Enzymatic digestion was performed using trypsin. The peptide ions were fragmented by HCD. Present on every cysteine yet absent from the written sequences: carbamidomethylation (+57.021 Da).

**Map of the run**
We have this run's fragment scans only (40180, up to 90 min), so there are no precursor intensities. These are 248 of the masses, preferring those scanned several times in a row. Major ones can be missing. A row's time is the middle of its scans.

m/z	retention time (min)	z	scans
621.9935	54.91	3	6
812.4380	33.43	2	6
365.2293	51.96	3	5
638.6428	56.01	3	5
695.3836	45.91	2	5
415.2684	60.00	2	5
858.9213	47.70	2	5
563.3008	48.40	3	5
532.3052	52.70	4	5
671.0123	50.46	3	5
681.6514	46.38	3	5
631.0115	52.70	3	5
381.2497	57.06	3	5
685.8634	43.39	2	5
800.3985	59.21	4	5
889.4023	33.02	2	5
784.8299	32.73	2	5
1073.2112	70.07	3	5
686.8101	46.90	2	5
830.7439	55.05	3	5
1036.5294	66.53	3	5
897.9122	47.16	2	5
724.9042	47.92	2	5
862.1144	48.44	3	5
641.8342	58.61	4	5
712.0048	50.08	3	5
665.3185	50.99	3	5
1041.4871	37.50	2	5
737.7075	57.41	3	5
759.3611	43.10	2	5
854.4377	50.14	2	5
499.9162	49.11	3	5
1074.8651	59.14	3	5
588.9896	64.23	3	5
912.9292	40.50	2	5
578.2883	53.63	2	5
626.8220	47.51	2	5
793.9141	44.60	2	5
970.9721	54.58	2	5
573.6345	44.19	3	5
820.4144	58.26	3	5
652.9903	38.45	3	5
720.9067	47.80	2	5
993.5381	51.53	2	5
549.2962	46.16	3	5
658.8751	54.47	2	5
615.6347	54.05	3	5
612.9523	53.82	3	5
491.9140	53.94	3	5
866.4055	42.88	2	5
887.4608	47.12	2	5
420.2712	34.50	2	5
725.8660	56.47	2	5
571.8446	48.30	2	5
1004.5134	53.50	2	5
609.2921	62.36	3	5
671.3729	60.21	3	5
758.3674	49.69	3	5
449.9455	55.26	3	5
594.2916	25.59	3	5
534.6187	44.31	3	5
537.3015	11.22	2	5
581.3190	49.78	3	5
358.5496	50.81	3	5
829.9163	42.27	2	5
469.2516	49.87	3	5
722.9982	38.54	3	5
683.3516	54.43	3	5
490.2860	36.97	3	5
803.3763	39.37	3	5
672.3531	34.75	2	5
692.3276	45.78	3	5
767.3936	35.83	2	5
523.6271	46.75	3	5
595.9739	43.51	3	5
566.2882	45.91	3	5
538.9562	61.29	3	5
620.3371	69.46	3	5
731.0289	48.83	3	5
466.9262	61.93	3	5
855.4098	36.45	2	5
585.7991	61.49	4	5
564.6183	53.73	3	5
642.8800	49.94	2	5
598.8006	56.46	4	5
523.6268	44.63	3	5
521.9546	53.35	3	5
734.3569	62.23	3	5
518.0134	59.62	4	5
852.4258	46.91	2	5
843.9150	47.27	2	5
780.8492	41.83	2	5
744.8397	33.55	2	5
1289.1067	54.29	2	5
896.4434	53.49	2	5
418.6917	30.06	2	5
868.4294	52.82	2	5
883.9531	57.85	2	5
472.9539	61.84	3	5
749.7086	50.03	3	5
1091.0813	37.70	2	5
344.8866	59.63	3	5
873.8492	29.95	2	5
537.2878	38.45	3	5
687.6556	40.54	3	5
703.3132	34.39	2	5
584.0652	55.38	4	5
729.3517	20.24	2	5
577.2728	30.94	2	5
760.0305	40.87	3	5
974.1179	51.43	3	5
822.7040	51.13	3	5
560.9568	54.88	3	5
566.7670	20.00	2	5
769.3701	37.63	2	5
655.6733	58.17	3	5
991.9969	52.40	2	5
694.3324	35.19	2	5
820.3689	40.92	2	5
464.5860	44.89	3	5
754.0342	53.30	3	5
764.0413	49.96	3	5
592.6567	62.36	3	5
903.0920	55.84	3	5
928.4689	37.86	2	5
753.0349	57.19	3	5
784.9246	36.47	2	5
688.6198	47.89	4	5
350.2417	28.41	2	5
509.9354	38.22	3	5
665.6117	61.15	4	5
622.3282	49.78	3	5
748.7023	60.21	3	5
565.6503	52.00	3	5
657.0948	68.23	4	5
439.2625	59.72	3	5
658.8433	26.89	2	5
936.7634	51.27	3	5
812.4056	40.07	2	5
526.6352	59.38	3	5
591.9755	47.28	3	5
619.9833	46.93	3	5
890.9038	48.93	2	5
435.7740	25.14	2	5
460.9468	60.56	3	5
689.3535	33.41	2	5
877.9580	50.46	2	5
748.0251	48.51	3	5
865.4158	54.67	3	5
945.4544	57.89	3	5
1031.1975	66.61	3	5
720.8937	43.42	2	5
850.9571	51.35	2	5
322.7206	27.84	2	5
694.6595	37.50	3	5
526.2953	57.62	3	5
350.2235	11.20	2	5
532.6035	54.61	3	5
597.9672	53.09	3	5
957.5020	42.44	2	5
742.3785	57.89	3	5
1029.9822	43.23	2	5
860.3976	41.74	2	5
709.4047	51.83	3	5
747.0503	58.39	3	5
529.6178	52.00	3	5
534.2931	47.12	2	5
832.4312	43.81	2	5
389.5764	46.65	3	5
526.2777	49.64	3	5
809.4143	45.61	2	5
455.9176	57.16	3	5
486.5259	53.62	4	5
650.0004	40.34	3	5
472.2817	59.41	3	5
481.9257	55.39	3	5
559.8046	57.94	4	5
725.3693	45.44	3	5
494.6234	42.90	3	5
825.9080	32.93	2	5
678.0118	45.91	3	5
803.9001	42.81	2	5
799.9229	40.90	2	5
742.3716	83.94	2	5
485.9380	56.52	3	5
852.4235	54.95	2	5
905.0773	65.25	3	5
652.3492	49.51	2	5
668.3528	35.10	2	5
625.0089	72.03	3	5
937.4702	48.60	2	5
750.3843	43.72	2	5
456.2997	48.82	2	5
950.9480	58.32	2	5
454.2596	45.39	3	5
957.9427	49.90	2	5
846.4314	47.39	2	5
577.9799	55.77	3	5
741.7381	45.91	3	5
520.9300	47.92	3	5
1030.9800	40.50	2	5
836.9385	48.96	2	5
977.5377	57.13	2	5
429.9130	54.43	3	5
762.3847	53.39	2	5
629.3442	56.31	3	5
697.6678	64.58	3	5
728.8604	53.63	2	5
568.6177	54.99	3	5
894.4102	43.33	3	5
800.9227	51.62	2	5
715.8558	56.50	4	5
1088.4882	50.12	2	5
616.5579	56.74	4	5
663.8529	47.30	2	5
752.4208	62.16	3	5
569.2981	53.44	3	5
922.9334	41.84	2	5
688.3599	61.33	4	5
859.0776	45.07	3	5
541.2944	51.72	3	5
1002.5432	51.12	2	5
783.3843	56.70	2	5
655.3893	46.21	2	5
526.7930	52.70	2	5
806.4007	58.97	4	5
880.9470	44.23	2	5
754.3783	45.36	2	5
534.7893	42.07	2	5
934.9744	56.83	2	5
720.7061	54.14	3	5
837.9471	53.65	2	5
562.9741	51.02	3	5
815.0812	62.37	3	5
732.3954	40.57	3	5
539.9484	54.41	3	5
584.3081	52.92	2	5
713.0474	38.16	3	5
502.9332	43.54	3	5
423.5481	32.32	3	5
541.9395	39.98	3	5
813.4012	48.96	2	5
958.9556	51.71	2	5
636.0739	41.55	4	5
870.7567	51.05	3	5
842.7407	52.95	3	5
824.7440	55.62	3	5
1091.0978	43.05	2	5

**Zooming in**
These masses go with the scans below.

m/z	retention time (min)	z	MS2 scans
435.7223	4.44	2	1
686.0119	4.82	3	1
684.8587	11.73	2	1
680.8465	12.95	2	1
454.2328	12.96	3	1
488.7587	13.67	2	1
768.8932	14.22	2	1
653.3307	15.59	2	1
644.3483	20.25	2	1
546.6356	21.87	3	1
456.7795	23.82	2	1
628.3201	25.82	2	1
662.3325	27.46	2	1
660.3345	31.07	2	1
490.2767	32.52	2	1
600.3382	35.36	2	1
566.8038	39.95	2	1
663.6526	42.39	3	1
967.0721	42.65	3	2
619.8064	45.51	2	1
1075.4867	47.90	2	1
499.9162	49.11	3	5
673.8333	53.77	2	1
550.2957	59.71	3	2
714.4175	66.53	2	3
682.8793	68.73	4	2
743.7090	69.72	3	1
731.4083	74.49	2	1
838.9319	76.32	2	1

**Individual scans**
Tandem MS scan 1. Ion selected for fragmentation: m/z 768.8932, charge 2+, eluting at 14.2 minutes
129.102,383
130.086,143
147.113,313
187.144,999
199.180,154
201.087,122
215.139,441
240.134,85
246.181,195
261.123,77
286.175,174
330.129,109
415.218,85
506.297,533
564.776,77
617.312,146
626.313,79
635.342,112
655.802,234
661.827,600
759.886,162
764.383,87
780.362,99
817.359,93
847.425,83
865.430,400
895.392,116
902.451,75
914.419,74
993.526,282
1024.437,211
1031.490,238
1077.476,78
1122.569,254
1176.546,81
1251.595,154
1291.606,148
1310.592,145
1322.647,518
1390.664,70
Candidate peptides: {"TIAEEKTEEPYVK": "99%"}
Annotation: {"y1": 147.113, "y2": 246.181, "y4": 506.297, "y5": 635.342, "y6": 764.383, "y7": 865.430, "y8": 993.526, "y9": 1122.569, "y10²⁺": 626.313, "y11": 1322.647, "y11²⁺": 661.827, "b2": 215.139, "b3": 286.175, "b4": 415.218, "b8": 902.451, "b9": 1031.490, "b10²⁺": 564.776, "b11": 1291.606, "b12": 1390.664, "y1-H2O": 129.102, "y1-NH3": 130.086, "y7-H2O": 847.425, "a2": 187.144, "p-H2O²⁺": 759.886, "int AE": 201.087, "int PY": 261.123, "int AEE": 330.129}

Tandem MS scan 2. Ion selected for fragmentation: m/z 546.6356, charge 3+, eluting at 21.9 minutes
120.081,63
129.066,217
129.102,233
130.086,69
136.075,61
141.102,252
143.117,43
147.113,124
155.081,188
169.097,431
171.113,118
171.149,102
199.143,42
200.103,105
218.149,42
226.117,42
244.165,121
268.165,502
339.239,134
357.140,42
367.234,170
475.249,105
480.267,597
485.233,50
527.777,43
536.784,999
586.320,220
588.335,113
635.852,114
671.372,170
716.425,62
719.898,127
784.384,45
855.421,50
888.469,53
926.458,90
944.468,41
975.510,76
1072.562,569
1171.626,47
Candidate peptides: {"AGAPAVVPSGDKIGEAAK": "99%"}
Annotation: {"y1": 147.113, "y2": 218.149, "y5": 475.249, "y6": 588.335, "y7": 716.425, "y9": 888.469, "y10": 975.510, "y11": 1072.562, "y11²⁺": 536.784, "y12": 1171.626, "y12²⁺": 586.320, "y13²⁺": 635.852, "y14²⁺": 671.372, "y15²⁺": 719.898, "y15³⁺": 480.267, "b2": 129.066, "b3": 200.103, "y1-H2O": 129.102, "y1-NH3": 130.086, "y11-H2O²⁺": 527.777, "int AP-CO": 141.102, "int AV-CO": 143.117, "int AP": 169.097, "int AV": 171.113, "int VV-CO": 171.149, "int VV": 199.143, "int GAP": 226.117, "int PAV": 268.165, "int PSGD": 357.140, "int PAVV": 367.234, "int PSGDK": 485.233}

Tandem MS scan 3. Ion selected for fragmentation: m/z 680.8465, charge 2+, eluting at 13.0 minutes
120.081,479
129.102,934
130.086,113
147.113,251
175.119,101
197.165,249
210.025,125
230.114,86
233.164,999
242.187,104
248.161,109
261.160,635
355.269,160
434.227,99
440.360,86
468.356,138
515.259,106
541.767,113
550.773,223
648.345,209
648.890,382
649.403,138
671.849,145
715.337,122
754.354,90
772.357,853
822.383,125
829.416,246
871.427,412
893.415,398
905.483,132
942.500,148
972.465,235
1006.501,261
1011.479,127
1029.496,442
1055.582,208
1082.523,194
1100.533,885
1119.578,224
Candidate peptides: {"FLAGTVGGSHGTEK": "99%"}
Annotation: {"y1": 147.113, "y4": 434.227, "y7": 715.337, "y8": 772.357, "y9": 871.427, "y11": 1029.496, "y12": 1100.533, "y12²⁺": 550.773, "b2": 261.160, "y1-H2O": 129.102, "y1-NH3": 130.086, "y8-H2O": 754.354, "y11-H2O": 1011.479, "y12-H2O": 1082.523, "y12-H2O²⁺": 541.767, "a2": 233.164, "int AGT": 230.114, "imm. F": 120.081}
Apparently also in the isolation window: KLLIANNGM[Oxidation]AATK (2+), giving b2 242.187, y2 248.161, b3 355.269, b4 468.356, y8 822.383, y9 893.415, y10 1006.501, y11 1119.578

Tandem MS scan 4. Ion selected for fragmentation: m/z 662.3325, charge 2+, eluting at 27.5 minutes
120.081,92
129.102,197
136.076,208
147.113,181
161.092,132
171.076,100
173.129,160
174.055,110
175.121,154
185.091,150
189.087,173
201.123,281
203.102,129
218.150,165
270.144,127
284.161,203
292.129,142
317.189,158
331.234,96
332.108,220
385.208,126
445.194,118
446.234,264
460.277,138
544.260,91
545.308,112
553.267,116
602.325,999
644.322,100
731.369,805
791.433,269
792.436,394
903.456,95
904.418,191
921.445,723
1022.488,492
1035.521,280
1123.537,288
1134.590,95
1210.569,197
Candidate peptides: {"LSTTW[Trp->Kynurenin]EGVEAAR": "90%"}
Annotation: {"y1": 175.121, "y3": 317.189, "y4": 446.234, "y5": 545.308, "y6": 602.325, "y7": 731.369, "y8": 921.445, "y9": 1022.488, "y10": 1123.537, "y11": 1210.569, "b2": 201.123, "y8-NH3": 904.418, "y10-H2O²⁺": 553.267, "b3-H2O": 284.161, "b4-H2O": 385.208, "a2": 173.129, "int ST-CO": 161.092, "int ST-H2O": 171.076, "int TT-H2O": 185.091, "int ST": 189.087, "int TT": 203.102, "int TW[Trp->Kynurenin]": 292.129}

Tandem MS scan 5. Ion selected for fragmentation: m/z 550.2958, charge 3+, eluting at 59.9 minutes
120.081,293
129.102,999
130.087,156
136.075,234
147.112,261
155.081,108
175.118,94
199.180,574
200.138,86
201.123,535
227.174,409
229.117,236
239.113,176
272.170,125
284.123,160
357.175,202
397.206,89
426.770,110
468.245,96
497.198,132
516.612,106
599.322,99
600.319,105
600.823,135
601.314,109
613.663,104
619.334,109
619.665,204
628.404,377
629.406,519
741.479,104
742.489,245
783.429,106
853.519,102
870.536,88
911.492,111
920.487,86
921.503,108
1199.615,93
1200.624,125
Candidate peptides: {"THEEIKGAFLTFQK": "90%"}
Annotation: {"y1": 147.112, "y6": 783.429, "y8": 911.492, "y13³⁺": 516.612, "b2": 239.113, "b4": 497.198, "y1-H2O": 129.102, "y1-NH3": 130.087, "imm. F": 120.081}

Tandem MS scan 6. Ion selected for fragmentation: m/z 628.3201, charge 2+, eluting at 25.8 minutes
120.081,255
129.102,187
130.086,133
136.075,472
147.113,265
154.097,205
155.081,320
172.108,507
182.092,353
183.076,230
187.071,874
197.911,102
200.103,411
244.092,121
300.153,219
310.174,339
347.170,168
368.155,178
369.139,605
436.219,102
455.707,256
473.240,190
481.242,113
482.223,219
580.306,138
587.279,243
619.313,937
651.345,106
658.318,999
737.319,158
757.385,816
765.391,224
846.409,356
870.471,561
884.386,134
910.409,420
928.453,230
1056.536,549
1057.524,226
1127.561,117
Candidate peptides: {"QAGELVANYYK": "99%"}
Annotation: {"y1": 147.113, "y2": 310.174, "y3": 473.240, "y4": 587.279, "y5": 658.318, "y6": 757.385, "y7": 870.471, "y9": 1056.536, "y10": 1127.561, "b2": 200.103, "y1-H2O": 129.102, "y1-NH3": 130.086, "b2-H2O": 182.092, "b2-NH3": 183.076, "b4-H2O": 368.155, "b4-NH3": 369.139, "b5-H2O": 481.242, "b5-NH3": 482.223, "b6-H2O": 580.306, "b7-H2O": 651.345, "b8-H2O": 765.391, "b9-H2O": 928.453, "a2": 172.108, "p-H2O²⁺": 619.313, "int GE": 187.071, "int GEL": 300.153, "imm. Y": 136.075}

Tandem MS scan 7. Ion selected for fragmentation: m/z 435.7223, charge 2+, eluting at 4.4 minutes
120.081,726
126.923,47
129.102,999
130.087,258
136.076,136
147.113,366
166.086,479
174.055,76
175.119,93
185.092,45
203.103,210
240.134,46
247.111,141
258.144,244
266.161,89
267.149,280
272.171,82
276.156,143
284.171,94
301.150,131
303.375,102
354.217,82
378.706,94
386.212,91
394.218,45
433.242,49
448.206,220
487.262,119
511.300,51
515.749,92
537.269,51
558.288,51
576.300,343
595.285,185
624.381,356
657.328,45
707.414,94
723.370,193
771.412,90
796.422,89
Candidate peptides: {"FFKGDEK": "95%"}
Annotation: {"y1": 147.113, "y2": 276.156, "y4": 448.206, "y5": 576.300, "y6": 723.370, "b5": 595.285, "y1-H2O": 129.102, "y1-NH3": 130.087, "y2-H2O": 258.144, "y5-H2O": 558.288, "a2": 267.149, "int KGD": 301.150, "imm. F": 120.081}

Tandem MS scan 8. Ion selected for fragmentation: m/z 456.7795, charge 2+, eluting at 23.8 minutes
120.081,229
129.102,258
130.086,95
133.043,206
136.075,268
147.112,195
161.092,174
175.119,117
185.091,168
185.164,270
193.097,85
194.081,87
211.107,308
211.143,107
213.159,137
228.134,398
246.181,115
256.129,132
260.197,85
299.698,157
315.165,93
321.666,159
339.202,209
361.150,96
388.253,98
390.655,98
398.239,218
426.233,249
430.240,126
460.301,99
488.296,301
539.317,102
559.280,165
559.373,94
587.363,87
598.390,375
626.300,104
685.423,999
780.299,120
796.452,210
Candidate peptides: {"VQSPLQIK": "99%"}
Annotation: {"y1": 147.112, "y2": 260.197, "y3": 388.253, "y5": 598.390, "y5²⁺": 299.698, "y6": 685.423, "b2": 228.134, "b3": 315.165, "y1-H2O": 129.102, "y1-NH3": 130.086, "y7-NH3": 796.452, "y7-H2O²⁺": 398.239, "b2-NH3": 211.107, "int SP": 185.091, "int PL": 211.143, "int PLQ": 339.202, "int QSPL": 426.233}

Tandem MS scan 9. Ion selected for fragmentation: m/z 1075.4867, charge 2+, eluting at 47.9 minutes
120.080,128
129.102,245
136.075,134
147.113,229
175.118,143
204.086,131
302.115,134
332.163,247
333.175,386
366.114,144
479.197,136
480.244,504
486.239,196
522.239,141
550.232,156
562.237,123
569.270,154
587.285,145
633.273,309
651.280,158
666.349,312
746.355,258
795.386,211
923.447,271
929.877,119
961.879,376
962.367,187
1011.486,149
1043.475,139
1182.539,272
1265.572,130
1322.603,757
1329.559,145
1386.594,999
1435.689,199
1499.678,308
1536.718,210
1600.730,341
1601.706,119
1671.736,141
Candidate peptides: {"LAMM[Dioxidation]ATIGM[Oxidation]CVQESVFGEK": "65%", "LAM[Dioxidation]MATIGM[Oxidation]CVQESVFGEK": "25%"}
The doubt is over which residue is modified.
Annotation, assuming the first: {"y1": 147.113, "y3": 333.175, "y4": 480.244, "y6": 666.349, "y7": 795.386, "y8": 923.447, "y10": 1182.539, "y11": 1329.559, "y12": 1386.594, "y13": 1499.678, "y14": 1600.730, "b4": 479.197, "b5": 550.232, "b6": 651.280, "y1-H2O": 129.102, "y11-CH4SO": 1265.572, "y12-CH4SO": 1322.603, "y13-CH4SO": 1435.689, "b6-H2O": 633.273, "b7-H2O": 746.355, "a5": 522.239, "p-CH4SO²⁺": 1043.475, "int AMM[Dioxidation]": 366.114, "imm. F": 120.080}

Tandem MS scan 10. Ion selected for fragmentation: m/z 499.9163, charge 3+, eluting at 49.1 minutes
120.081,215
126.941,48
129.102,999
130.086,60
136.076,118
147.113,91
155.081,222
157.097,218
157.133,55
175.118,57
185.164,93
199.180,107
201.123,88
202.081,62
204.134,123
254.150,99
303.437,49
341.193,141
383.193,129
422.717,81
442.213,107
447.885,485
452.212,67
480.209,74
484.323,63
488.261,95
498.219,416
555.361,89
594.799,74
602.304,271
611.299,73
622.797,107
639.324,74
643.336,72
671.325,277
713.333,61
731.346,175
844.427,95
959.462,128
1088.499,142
Candidate peptides: {"GVPGVEDLENFHGK": "99%"}
Annotation: {"y1": 147.113, "y2": 204.134, "y3": 341.193, "y4": 488.261, "y5": 602.304, "y6": 731.346, "y7": 844.427, "y7²⁺": 422.717, "y8": 959.462, "y9": 1088.499, "y11²⁺": 622.797, "y12²⁺": 671.325, "y12³⁺": 447.885, "b2": 157.097, "b3": 254.150, "y1-NH3": 130.086, "y6-H2O": 713.333, "a2": 129.102, "int PG": 155.081, "int PGVE": 383.193, "int PGVED": 498.219, "int PGVEDL": 611.299, "imm. F": 120.081}

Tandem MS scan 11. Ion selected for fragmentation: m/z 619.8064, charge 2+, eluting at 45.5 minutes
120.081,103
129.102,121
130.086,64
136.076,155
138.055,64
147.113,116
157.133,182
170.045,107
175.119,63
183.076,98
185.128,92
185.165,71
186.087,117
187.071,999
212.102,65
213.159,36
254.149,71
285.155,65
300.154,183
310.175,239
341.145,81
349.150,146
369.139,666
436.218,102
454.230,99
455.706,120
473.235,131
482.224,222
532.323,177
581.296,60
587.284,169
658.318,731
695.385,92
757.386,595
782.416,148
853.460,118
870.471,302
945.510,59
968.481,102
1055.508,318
Relative to scan 6, this peptide measures about 17.03 Da lighter. Shared peaks include scan 6's y1, y2, y3, y4, y5, y6 and y7. Shifted by that mass: scan 6's b2 to 183.076.
Candidate peptides: {"[Gln->pyro-Glu]-QAGELVANYYK": "99%"}
Annotation: {"y1": 147.113, "y2": 310.175, "y3": 473.235, "y4": 587.284, "y5": 658.318, "y6": 757.386, "y7": 870.471, "b2": 183.076, "b4": 369.139, "b5": 482.224, "b6": 581.296, "y1-H2O": 129.102, "y1-NH3": 130.086, "a3": 212.102, "a4": 341.145, "a5": 454.230, "int LV-CO": 185.165, "int AN": 186.087, "int GE": 187.071, "int LV": 213.159, "int VAN": 285.155, "int GEL": 300.154, "int ANY": 349.150, "imm. Y": 136.076}

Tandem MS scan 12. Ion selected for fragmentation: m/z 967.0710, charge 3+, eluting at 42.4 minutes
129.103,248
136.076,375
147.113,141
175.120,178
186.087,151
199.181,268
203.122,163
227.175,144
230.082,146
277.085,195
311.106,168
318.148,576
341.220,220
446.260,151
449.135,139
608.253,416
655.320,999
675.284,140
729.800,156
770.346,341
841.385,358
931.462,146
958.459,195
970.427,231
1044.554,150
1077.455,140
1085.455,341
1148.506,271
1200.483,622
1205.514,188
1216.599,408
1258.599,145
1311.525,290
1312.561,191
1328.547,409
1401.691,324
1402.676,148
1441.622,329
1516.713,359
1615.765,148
Candidate peptides: {"M[Oxidation]EGDASDKNIAYM[Oxidation]LQDDEADGPYYR": "99%"}
Annotation: {"y1": 175.120, "y5": 655.320, "y6": 770.346, "y7": 841.385, "y8": 970.427, "y9": 1085.455, "y10": 1200.483, "y11": 1328.547, "y12": 1441.622, "b2": 277.085, "b4": 449.135, "b10": 1077.455, "b13²⁺": 729.800, "y11-NH3": 1311.525, "int YM[Oxidation]": 311.106, "int GPY": 318.148, "imm. Y": 136.076}

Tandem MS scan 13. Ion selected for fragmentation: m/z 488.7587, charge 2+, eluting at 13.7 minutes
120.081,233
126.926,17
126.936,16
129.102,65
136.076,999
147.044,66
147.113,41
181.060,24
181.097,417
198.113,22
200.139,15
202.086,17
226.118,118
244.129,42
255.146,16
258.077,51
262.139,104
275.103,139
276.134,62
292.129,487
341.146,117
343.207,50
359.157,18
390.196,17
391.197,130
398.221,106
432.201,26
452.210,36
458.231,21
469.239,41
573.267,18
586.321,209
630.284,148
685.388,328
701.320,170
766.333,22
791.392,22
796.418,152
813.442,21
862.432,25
Candidate peptides: {"YQVVPQDK": "99%"}
Annotation: {"y1": 147.113, "y2": 262.139, "y3": 390.196, "y4²⁺": 244.129, "y5": 586.321, "y6": 685.388, "y7": 813.442, "b2": 292.129, "b3": 391.197, "y1-H2O": 129.102, "y4-H2O": 469.239, "y7-NH3": 796.418, "y7-H2O²⁺": 398.221, "b2-NH3": 275.103, "int PQ": 226.118, "int PQD": 341.146, "imm. Y": 136.076}

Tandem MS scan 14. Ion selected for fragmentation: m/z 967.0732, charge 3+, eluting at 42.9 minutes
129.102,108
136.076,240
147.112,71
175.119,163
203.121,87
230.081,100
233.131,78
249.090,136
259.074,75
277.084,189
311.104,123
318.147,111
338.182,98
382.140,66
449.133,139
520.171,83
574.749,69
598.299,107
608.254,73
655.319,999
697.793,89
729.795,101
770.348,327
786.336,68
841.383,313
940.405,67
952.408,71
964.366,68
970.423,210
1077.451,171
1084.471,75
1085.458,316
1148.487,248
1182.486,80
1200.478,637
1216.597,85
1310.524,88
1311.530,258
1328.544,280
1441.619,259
Same precursor as scan 12 and at about the same time. Recurring here: that scan's y5, y6, y7, y8, y9, y10, y11 and y12.
Candidate peptides: {"M[Oxidation]EGDASDKNIAYM[Oxidation]LQDDEADGPYYR": "99%"}
Annotation: {"y1": 175.119, "y2": 338.182, "y4": 598.299, "y5": 655.319, "y6": 770.348, "y7": 841.383, "y8": 970.423, "y9": 1085.458, "y10": 1200.478, "y11": 1328.544, "y12": 1441.619, "b2": 277.084, "b4": 449.133, "b5": 520.171, "b9": 964.366, "b10": 1077.451, "b11": 1148.487, "b11²⁺": 574.749, "b13²⁺": 729.795, "b14²⁺": 786.336, "y8-H2O": 952.408, "y11-H2O": 1310.524, "b2-H2O": 259.074, "a2": 249.090, "int YM[Oxidation]": 311.104, "int AYM[Oxidation]": 382.140, "imm. Y": 136.076}

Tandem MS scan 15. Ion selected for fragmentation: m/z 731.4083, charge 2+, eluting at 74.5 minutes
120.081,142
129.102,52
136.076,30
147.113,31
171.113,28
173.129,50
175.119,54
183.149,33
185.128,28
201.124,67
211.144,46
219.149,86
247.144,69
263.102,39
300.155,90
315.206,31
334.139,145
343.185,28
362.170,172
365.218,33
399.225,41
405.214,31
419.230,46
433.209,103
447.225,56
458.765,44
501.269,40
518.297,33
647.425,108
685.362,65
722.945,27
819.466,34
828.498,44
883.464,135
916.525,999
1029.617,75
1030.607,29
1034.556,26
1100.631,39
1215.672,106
Candidate peptides: {"VFDALPGDIFVLR": "98%"}
Annotation: {"y1": 175.119, "y5": 647.425, "y7": 819.466, "y8": 916.525, "y8²⁺": 458.765, "y9": 1029.617, "y10": 1100.631, "y11": 1215.672, "b2": 247.144, "b3": 362.170, "b4": 433.209, "a2": 219.149, "a4": 405.214, "int LP-CO": 183.149, "int AL": 185.128, "int LP": 211.144, "int FD": 263.102, "int DAL": 300.155, "int FDA": 334.139, "int FDAL": 447.225, "imm. F": 120.081}

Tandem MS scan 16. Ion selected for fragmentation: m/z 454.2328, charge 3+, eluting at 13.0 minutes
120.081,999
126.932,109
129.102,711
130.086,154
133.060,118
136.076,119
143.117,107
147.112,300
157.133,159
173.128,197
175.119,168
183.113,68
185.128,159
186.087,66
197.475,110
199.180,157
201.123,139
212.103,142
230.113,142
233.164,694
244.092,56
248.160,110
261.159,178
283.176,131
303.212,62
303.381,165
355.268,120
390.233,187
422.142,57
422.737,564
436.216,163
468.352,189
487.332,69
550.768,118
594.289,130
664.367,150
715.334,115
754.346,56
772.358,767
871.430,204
The same neutral mass as scan 3, at another charge and at about the same time. The peaks in common include that scan's b2, y1, y7, y8, y9 and y12²⁺.
Candidate peptides: {"FLAGTVGGSHGTEK": "90%"}
Annotation: {"y1": 147.112, "y7": 715.334, "y8": 772.358, "y9": 871.430, "y9²⁺": 436.216, "y12²⁺": 550.768, "b2": 261.159, "y1-H2O": 129.102, "y1-NH3": 130.086, "y8-H2O": 754.346, "a2": 233.164, "int LA-CO": 157.133, "int TV-CO": 173.128, "int TV-H2O": 183.113, "int LA": 185.128, "int TV": 201.123, "int AGT-H2O": 212.103, "int AGT": 230.113, "imm. F": 120.081}
Apparently also in the isolation window: KLLIANNGM[Oxidation]AATK (3+), giving y2 248.160, b3 355.268, y4 390.233, b4 468.352, y6 594.289

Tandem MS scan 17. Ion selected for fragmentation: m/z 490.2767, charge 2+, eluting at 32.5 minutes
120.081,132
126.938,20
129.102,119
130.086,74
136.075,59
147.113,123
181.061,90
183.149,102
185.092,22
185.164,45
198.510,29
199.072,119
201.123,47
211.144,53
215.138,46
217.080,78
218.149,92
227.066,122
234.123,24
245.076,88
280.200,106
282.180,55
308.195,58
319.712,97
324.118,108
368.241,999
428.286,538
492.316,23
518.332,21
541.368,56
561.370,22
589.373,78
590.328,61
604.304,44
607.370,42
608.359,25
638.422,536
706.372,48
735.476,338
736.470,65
Candidate peptides: {"EDPPIPLAK": "99%"}
Annotation: {"y1": 147.113, "y2": 218.149, "y4": 428.286, "y5": 541.368, "y6": 638.422, "y6²⁺": 319.712, "y7": 735.476, "y7²⁺": 368.241, "b2": 245.076, "y1-H2O": 129.102, "y1-NH3": 130.086, "y2-NH3": 201.123, "b2-H2O": 227.066, "b3-H2O": 324.118, "a2": 217.080, "int PI-CO": 183.149, "int PI": 211.144, "int PLA": 282.180, "int PPI": 308.195, "int PIPLA": 492.316, "int PPIPL": 518.332, "int PPIPLA": 589.373}

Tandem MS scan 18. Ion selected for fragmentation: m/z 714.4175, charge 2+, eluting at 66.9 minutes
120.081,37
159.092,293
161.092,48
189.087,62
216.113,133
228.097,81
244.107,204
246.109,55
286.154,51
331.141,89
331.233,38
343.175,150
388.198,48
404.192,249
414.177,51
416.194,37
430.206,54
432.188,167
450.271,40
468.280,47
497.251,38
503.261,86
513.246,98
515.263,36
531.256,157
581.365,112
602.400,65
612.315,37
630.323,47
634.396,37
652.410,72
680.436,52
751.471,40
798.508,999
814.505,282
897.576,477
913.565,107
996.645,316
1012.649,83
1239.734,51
Candidate peptides: {"TAGWVVPVGTLLSK": "60%", "anything else": "40%"}
Annotation: {"y8": 814.505, "y9": 913.565, "y10": 1012.649, "b4": 416.194, "b5": 515.263, "b5-H2O": 497.251, "a4": 388.198, "imm. W": 159.092}

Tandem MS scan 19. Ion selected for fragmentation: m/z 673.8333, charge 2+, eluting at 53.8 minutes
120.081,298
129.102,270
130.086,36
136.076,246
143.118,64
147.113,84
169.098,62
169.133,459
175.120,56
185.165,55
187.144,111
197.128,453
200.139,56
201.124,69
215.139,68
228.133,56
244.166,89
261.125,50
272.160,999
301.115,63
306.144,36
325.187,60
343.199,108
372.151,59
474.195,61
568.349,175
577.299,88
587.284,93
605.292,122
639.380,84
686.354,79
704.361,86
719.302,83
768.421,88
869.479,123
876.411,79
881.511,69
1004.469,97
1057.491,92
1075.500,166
Candidate peptides: {"TGFEGLVGDQAPVG": "90%"}
Annotation: {"y3": 272.160, "y4": 343.199, "b3": 306.144, "b6": 605.292, "b7": 704.361, "b9": 876.411, "b10": 1004.469, "b11": 1075.500, "y4-H2O": 325.187, "b5-H2O": 474.195, "b6-H2O": 587.284, "b7-H2O": 686.354, "b11-H2O": 1057.491, "a6": 577.299, "int AP": 169.098, "int PV-CO": 169.133, "int PV": 197.128, "int GDQ": 301.115, "int GDQA": 372.151, "imm. F": 120.081}

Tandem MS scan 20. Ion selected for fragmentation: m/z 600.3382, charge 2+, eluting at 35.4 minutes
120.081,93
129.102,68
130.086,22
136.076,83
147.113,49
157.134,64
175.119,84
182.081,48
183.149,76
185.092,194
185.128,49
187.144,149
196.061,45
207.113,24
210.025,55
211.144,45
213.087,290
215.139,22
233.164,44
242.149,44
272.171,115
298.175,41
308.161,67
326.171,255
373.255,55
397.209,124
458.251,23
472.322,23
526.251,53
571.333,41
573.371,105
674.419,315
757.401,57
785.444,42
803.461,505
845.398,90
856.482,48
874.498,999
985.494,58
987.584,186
Candidate peptides: {"DPIAETTVVVR": "99%"}
Annotation: {"y1": 175.119, "y3": 373.255, "y4": 472.322, "y5": 573.371, "y6": 674.419, "y7": 803.461, "y8": 874.498, "y9": 987.584, "b2": 213.087, "b3": 326.171, "b4": 397.209, "b5": 526.251, "y7-H2O": 785.444, "y8-H2O": 856.482, "b3-H2O": 308.161, "a2": 185.092, "a3": 298.175, "int IA-CO": 157.134, "int PI-CO": 183.149, "int IA": 185.128, "int PI": 211.144}

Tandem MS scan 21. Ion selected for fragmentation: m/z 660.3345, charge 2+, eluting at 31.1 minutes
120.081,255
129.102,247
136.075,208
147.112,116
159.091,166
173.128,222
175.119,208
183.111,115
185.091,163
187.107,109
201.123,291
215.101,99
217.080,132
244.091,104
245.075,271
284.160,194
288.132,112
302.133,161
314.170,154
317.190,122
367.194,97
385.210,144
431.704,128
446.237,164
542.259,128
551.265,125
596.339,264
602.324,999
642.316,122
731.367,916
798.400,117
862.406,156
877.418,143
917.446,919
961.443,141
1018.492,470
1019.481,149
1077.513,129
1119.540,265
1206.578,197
Relative to scan 4, the neutral mass is about 4.00 Da lighter. Shared peaks include that scan's b2, y1, y3, y4, y6 and y7. Moved by the same mass: that scan's y8 to 917.446, y9 to 1018.492, y10 to 1119.540, y11 to 1206.578.
Candidate peptides: {"LSTTWEGVEAAR": "99%"}
Annotation: {"y1": 175.119, "y3": 317.190, "y4": 446.237, "y6": 602.324, "y7": 731.367, "y8": 917.446, "y9": 1018.492, "y10": 1119.540, "y11": 1206.578, "b2": 201.123, "y10-H2O²⁺": 551.265, "b2-H2O": 183.111, "b3-H2O": 284.160, "b4-H2O": 385.210, "a2": 173.128, "int TW": 288.132, "imm. W": 159.091}

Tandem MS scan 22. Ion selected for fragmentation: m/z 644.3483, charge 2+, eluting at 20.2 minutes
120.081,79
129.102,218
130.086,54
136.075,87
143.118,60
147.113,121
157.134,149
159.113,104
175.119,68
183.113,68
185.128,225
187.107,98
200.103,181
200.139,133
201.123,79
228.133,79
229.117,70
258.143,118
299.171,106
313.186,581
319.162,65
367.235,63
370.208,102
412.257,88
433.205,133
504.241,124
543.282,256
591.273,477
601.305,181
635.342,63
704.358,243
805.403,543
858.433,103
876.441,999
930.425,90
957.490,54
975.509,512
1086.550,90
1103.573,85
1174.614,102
Candidate peptides: {"IAQVATISANGDK": "99%"}
Annotation: {"y1": 147.113, "y3": 319.162, "y4": 433.205, "y5": 504.241, "y6": 591.273, "y7": 704.358, "y8": 805.403, "y9": 876.441, "y10": 975.509, "y11": 1103.573, "y12": 1174.614, "b2": 185.128, "b3": 313.186, "b4": 412.257, "y1-H2O": 129.102, "y1-NH3": 130.086, "y9-H2O": 858.433, "y10-H2O": 957.490, "y11-NH3": 1086.550, "y11-H2O²⁺": 543.282, "a2": 157.134, "p-H2O²⁺": 635.342, "int IS-H2O": 183.113, "int AQ": 200.103, "int QV-CO": 200.139, "int IS": 201.123, "int QV": 228.133, "int AQV": 299.171, "int AQVA": 370.208}

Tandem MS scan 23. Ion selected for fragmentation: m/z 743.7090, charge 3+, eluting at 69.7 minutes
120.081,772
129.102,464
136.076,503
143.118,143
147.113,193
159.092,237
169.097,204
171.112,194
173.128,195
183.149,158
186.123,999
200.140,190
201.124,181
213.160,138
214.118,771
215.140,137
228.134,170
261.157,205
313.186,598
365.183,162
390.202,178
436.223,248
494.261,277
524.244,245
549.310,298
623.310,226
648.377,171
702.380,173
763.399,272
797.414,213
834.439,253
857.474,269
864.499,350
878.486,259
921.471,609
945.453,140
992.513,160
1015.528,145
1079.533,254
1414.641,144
Candidate peptides: {"NVVLEFISTM[Oxidation]SASADVLAM[Oxidation]AK": "99%"}
Annotation: {"y1": 147.113, "y3": 365.183, "y4": 436.223, "y5": 549.310, "y6": 648.377, "y7": 763.399, "y8": 834.439, "y9": 921.471, "y10": 992.513, "y11": 1079.533, "y14": 1414.641, "b2": 214.118, "b3": 313.186, "b6": 702.380, "y1-H2O": 129.102, "y2-H2O": 200.140, "y2-NH3": 201.124, "y9-CH4SO": 857.474, "a2": 186.123, "int VL": 213.160, "int FI": 261.157, "int LEF": 390.202, "imm. F": 120.081}

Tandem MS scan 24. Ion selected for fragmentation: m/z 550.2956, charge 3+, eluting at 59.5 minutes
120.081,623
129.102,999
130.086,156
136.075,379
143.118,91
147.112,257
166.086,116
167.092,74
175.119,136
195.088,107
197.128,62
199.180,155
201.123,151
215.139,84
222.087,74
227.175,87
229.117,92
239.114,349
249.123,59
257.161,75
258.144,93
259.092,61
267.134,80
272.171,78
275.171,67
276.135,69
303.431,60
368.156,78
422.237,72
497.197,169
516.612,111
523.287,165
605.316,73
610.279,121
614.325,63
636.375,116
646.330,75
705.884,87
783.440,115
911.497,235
Same precursor as scan 5 and at about the same time. The peaks in common include scan 5's b2, b4, y1, y6, y8 and y13³⁺.
Candidate peptides: {"THEEIKGAFLTFQK": "99%"}
Annotation: {"y1": 147.112, "y2": 275.171, "y3": 422.237, "y4": 523.287, "y5": 636.375, "y6": 783.440, "y8": 911.497, "y12²⁺": 705.884, "y13³⁺": 516.612, "b2": 239.114, "b3": 368.156, "b4": 497.197, "b5": 610.279, "b11²⁺": 614.325, "y1-H2O": 129.102, "y1-NH3": 130.086, "y2-H2O": 257.161, "y2-NH3": 258.144, "b11-H2O²⁺": 605.316, "int LT-H2O": 197.128, "int LT": 215.139, "int TF": 249.123, "int EE": 259.092, "int FQ": 276.135, "imm. F": 120.081}

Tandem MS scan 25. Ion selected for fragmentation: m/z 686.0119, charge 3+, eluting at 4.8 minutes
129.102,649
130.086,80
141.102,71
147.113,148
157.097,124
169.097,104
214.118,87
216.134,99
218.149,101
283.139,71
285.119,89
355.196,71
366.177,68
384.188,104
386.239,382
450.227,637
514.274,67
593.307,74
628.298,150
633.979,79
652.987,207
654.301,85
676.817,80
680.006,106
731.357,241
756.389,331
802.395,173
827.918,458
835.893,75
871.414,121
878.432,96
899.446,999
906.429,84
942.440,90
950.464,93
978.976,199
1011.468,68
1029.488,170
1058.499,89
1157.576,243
Candidate peptides: {"VGGSTPEKDASKPASEEPAAK": "99%"}
Annotation: {"y1": 147.113, "y2": 218.149, "y4": 386.239, "y7": 731.357, "y7²⁺": 366.177, "y8": 802.395, "y9": 899.446, "y9²⁺": 450.227, "y10²⁺": 514.274, "y12²⁺": 593.307, "y16²⁺": 827.918, "y17²⁺": 878.432, "y19²⁺": 950.464, "y19³⁺": 633.979, "y20²⁺": 978.976, "y20³⁺": 652.987, "b2": 157.097, "b3": 214.118, "b7": 628.298, "b8": 756.389, "b9": 871.414, "b10": 942.440, "b11": 1029.488, "b12": 1157.576, "b17²⁺": 835.893, "y1-NH3": 130.086, "b4-H2O": 283.139, "b5-H2O": 384.188, "b11-H2O": 1011.468, "a2": 129.102, "p-H2O³⁺": 680.006, "int PA-CO": 141.102, "int PA": 169.097, "int SK": 216.134, "int PEK": 355.196}

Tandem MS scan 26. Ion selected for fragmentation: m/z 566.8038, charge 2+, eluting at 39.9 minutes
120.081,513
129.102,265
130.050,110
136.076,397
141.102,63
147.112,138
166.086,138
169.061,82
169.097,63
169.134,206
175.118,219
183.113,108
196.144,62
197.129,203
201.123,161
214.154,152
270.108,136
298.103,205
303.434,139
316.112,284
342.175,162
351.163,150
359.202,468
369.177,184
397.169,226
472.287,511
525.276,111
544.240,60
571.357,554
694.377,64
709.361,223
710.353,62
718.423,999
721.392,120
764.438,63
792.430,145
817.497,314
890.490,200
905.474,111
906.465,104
Candidate peptides: {"EGEVFVLPSR": "99%"}
Annotation: {"y1": 175.118, "y3": 359.202, "y4": 472.287, "y5": 571.357, "y6": 718.423, "y7": 817.497, "b3": 316.112, "y3-NH3": 342.175, "b2-H2O": 169.061, "b3-H2O": 298.103, "b4-H2O": 397.169, "b5-H2O": 544.240, "imm. F": 120.081}

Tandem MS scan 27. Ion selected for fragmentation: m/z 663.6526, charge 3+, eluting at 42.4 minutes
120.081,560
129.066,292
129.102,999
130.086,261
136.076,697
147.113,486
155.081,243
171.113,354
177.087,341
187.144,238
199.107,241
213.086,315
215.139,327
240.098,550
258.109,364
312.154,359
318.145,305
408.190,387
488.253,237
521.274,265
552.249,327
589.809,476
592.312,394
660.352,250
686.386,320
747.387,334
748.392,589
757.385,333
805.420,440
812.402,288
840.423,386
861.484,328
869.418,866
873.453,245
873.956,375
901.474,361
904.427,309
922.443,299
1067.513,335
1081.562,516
Candidate peptides: {"EQIKFEM[Oxidation]PTGGYAIM[Oxidation]NK": "99%"}
Annotation: {"y1": 147.113, "y3": 408.190, "y4": 521.274, "y5": 592.312, "y7": 812.402, "y8": 869.418, "y10": 1067.513, "b2": 258.109, "b7": 922.443, "y1-H2O": 129.102, "y1-NH3": 130.086, "y8-CH4SO": 805.420, "b2-H2O": 240.098, "b6-H2O": 757.385, "b7-H2O": 904.427, "b9-NH3²⁺": 552.249, "int PT-CO": 171.113, "int PT": 199.107, "imm. F": 120.081, "imm. Y": 136.076}

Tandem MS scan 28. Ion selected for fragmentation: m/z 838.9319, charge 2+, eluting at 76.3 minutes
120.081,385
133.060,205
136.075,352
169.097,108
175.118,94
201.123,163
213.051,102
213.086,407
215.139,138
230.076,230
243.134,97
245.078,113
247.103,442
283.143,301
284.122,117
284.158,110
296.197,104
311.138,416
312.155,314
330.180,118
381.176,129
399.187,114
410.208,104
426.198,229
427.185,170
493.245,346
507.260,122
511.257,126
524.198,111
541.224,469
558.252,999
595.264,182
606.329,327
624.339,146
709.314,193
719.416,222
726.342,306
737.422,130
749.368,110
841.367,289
Candidate peptides: {"YFVTILVDPAPDVNN": "99%"}
Annotation: {"y1": 133.060, "y2": 247.103, "y5": 558.252, "y7": 726.342, "y8": 841.367, "b2": 311.138, "b3": 410.208, "b4": 511.257, "b5": 624.339, "b6": 737.422, "y2-NH3": 230.076, "y5-NH3": 541.224, "y7-NH3": 709.314, "b4-H2O": 493.245, "b5-H2O": 606.329, "b6-H2O": 719.416, "a2": 283.143, "int PA": 169.097, "int VT": 201.123, "int DP": 213.086, "int TI": 215.139, "int DPA": 284.122, "int VDP": 312.155, "int DPAP": 381.176, "int PDVN": 426.198, "imm. F": 120.081, "imm. Y": 136.075}

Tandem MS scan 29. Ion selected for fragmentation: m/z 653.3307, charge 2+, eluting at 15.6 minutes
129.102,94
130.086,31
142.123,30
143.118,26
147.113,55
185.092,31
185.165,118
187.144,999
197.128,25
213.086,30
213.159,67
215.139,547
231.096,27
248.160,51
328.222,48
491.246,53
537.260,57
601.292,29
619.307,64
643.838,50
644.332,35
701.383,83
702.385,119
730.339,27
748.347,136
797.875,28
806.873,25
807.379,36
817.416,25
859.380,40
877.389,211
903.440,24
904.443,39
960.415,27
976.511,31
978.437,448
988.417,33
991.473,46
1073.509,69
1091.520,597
Candidate peptides: {"TILTEEQNETK": "99%"}
Annotation: {"y1": 147.113, "y2": 248.160, "y4": 491.246, "y5": 619.307, "y6": 748.347, "y7": 877.389, "y8": 978.437, "y9": 1091.520, "b2": 215.139, "b3": 328.222, "y1-H2O": 129.102, "y1-NH3": 130.086, "y5-H2O": 601.292, "y6-H2O": 730.339, "y7-H2O": 859.380, "y9-H2O": 1073.509, "y9-H2O²⁺": 537.260, "b2-H2O": 197.128, "a2": 187.144, "int TE-H2O": 213.086, "int TE": 231.096}

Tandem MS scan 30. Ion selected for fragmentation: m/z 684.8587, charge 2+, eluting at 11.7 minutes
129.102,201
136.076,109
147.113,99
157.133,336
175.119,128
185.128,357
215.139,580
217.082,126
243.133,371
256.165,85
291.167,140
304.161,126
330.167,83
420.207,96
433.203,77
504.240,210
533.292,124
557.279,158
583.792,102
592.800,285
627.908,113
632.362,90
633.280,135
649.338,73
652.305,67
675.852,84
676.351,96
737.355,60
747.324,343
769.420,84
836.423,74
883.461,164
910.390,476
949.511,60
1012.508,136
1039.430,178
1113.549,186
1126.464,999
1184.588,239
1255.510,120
Candidate peptides: {"ALATENHVIEGSK": "99%"}
Annotation: {"y1": 147.113, "y3": 291.167, "y4": 420.207, "y5": 533.292, "y6": 632.362, "y7": 769.420, "y8": 883.461, "y9": 1012.508, "y10": 1113.549, "y10²⁺": 557.279, "y11": 1184.588, "y11²⁺": 592.800, "y12²⁺": 649.338, "b2": 185.128, "b3": 256.165, "b7": 737.355, "b8": 836.423, "b9": 949.511, "y1-H2O": 129.102, "y11-H2O²⁺": 583.792, "a2": 157.133, "p-H2O²⁺": 675.852, "p-NH3²⁺": 676.351, "int IE-CO": 215.139, "int IE": 243.133}

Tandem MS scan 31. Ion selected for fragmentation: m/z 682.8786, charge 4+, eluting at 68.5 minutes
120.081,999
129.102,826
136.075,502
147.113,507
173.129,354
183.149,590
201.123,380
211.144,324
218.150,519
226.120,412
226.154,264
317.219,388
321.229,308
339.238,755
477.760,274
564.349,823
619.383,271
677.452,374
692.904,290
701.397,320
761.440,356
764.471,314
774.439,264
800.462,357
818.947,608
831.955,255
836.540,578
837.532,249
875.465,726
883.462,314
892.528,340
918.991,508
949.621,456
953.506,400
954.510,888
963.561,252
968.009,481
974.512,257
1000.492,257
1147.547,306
Candidate peptides: {"KPIPQLSQAEDSDEQLLGHLLVVAK": "99%"}
Annotation: {"y1": 147.113, "y2": 218.150, "y3": 317.219, "y8": 836.540, "y9": 949.621, "y14²⁺": 761.440, "y15²⁺": 818.947, "y16²⁺": 883.462, "y17²⁺": 918.991, "b2": 226.154, "b3": 339.238, "b5": 564.349, "b7": 764.471, "b8": 892.528, "b9": 963.561, "y1-H2O": 129.102, "y2-NH3": 201.123, "y18-NH3²⁺": 974.512, "b3-H2O": 321.229, "int PI-CO": 183.149, "int PI": 211.144, "int PQ": 226.120}

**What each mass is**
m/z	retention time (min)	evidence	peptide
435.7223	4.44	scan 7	FFKGDEK
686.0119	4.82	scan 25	VGGSTPEKDASKPASEEPAAK
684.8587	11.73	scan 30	ALATENHVIEGSK
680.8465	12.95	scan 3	FLAGTVGGSHGTEK
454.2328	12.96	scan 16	FLAGTVGGSHGTEK
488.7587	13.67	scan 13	YQVVPQDK
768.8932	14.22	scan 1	TIAEEKTEEPYVK
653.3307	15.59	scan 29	TILTEEQNETK
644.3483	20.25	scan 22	IAQVATISANGDK
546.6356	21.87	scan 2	AGAPAVVPSGDKIGEAAK
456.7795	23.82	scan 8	VQSPLQIK
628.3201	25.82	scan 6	QAGELVANYYK
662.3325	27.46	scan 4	LSTTW[Trp->Kynurenin]EGVEAAR
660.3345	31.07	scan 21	LSTTWEGVEAAR
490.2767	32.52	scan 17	EDPPIPLAK
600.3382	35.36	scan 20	DPIAETTVVVR
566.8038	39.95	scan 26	EGEVFVLPSR
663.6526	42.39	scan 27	EQIKFEM[Oxidation]PTGGYAIM[Oxidation]NK
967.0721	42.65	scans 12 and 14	M[Oxidation]EGDASDKNIAYM[Oxidation]LQDDEADGPYYR
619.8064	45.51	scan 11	[Gln->pyro-Glu]-QAGELVANYYK
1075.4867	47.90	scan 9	LAMM[Dioxidation]ATIGM[Oxidation]CVQESVFGEK (site uncertain)
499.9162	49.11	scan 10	GVPGVEDLENFHGK
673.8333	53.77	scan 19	TGFEGLVGDQAPVG
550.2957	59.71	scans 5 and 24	THEEIKGAFLTFQK
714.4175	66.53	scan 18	TAGWVVPVGTLLSK (uncertain)
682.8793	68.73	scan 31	KPIPQLSQAEDSDEQLLGHLLVVAK
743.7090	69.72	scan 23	NVVLEFISTM[Oxidation]SASADVLAM[Oxidation]AK
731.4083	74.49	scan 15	VFDALPGDIFVLR
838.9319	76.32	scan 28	YFVTILVDPAPDVNN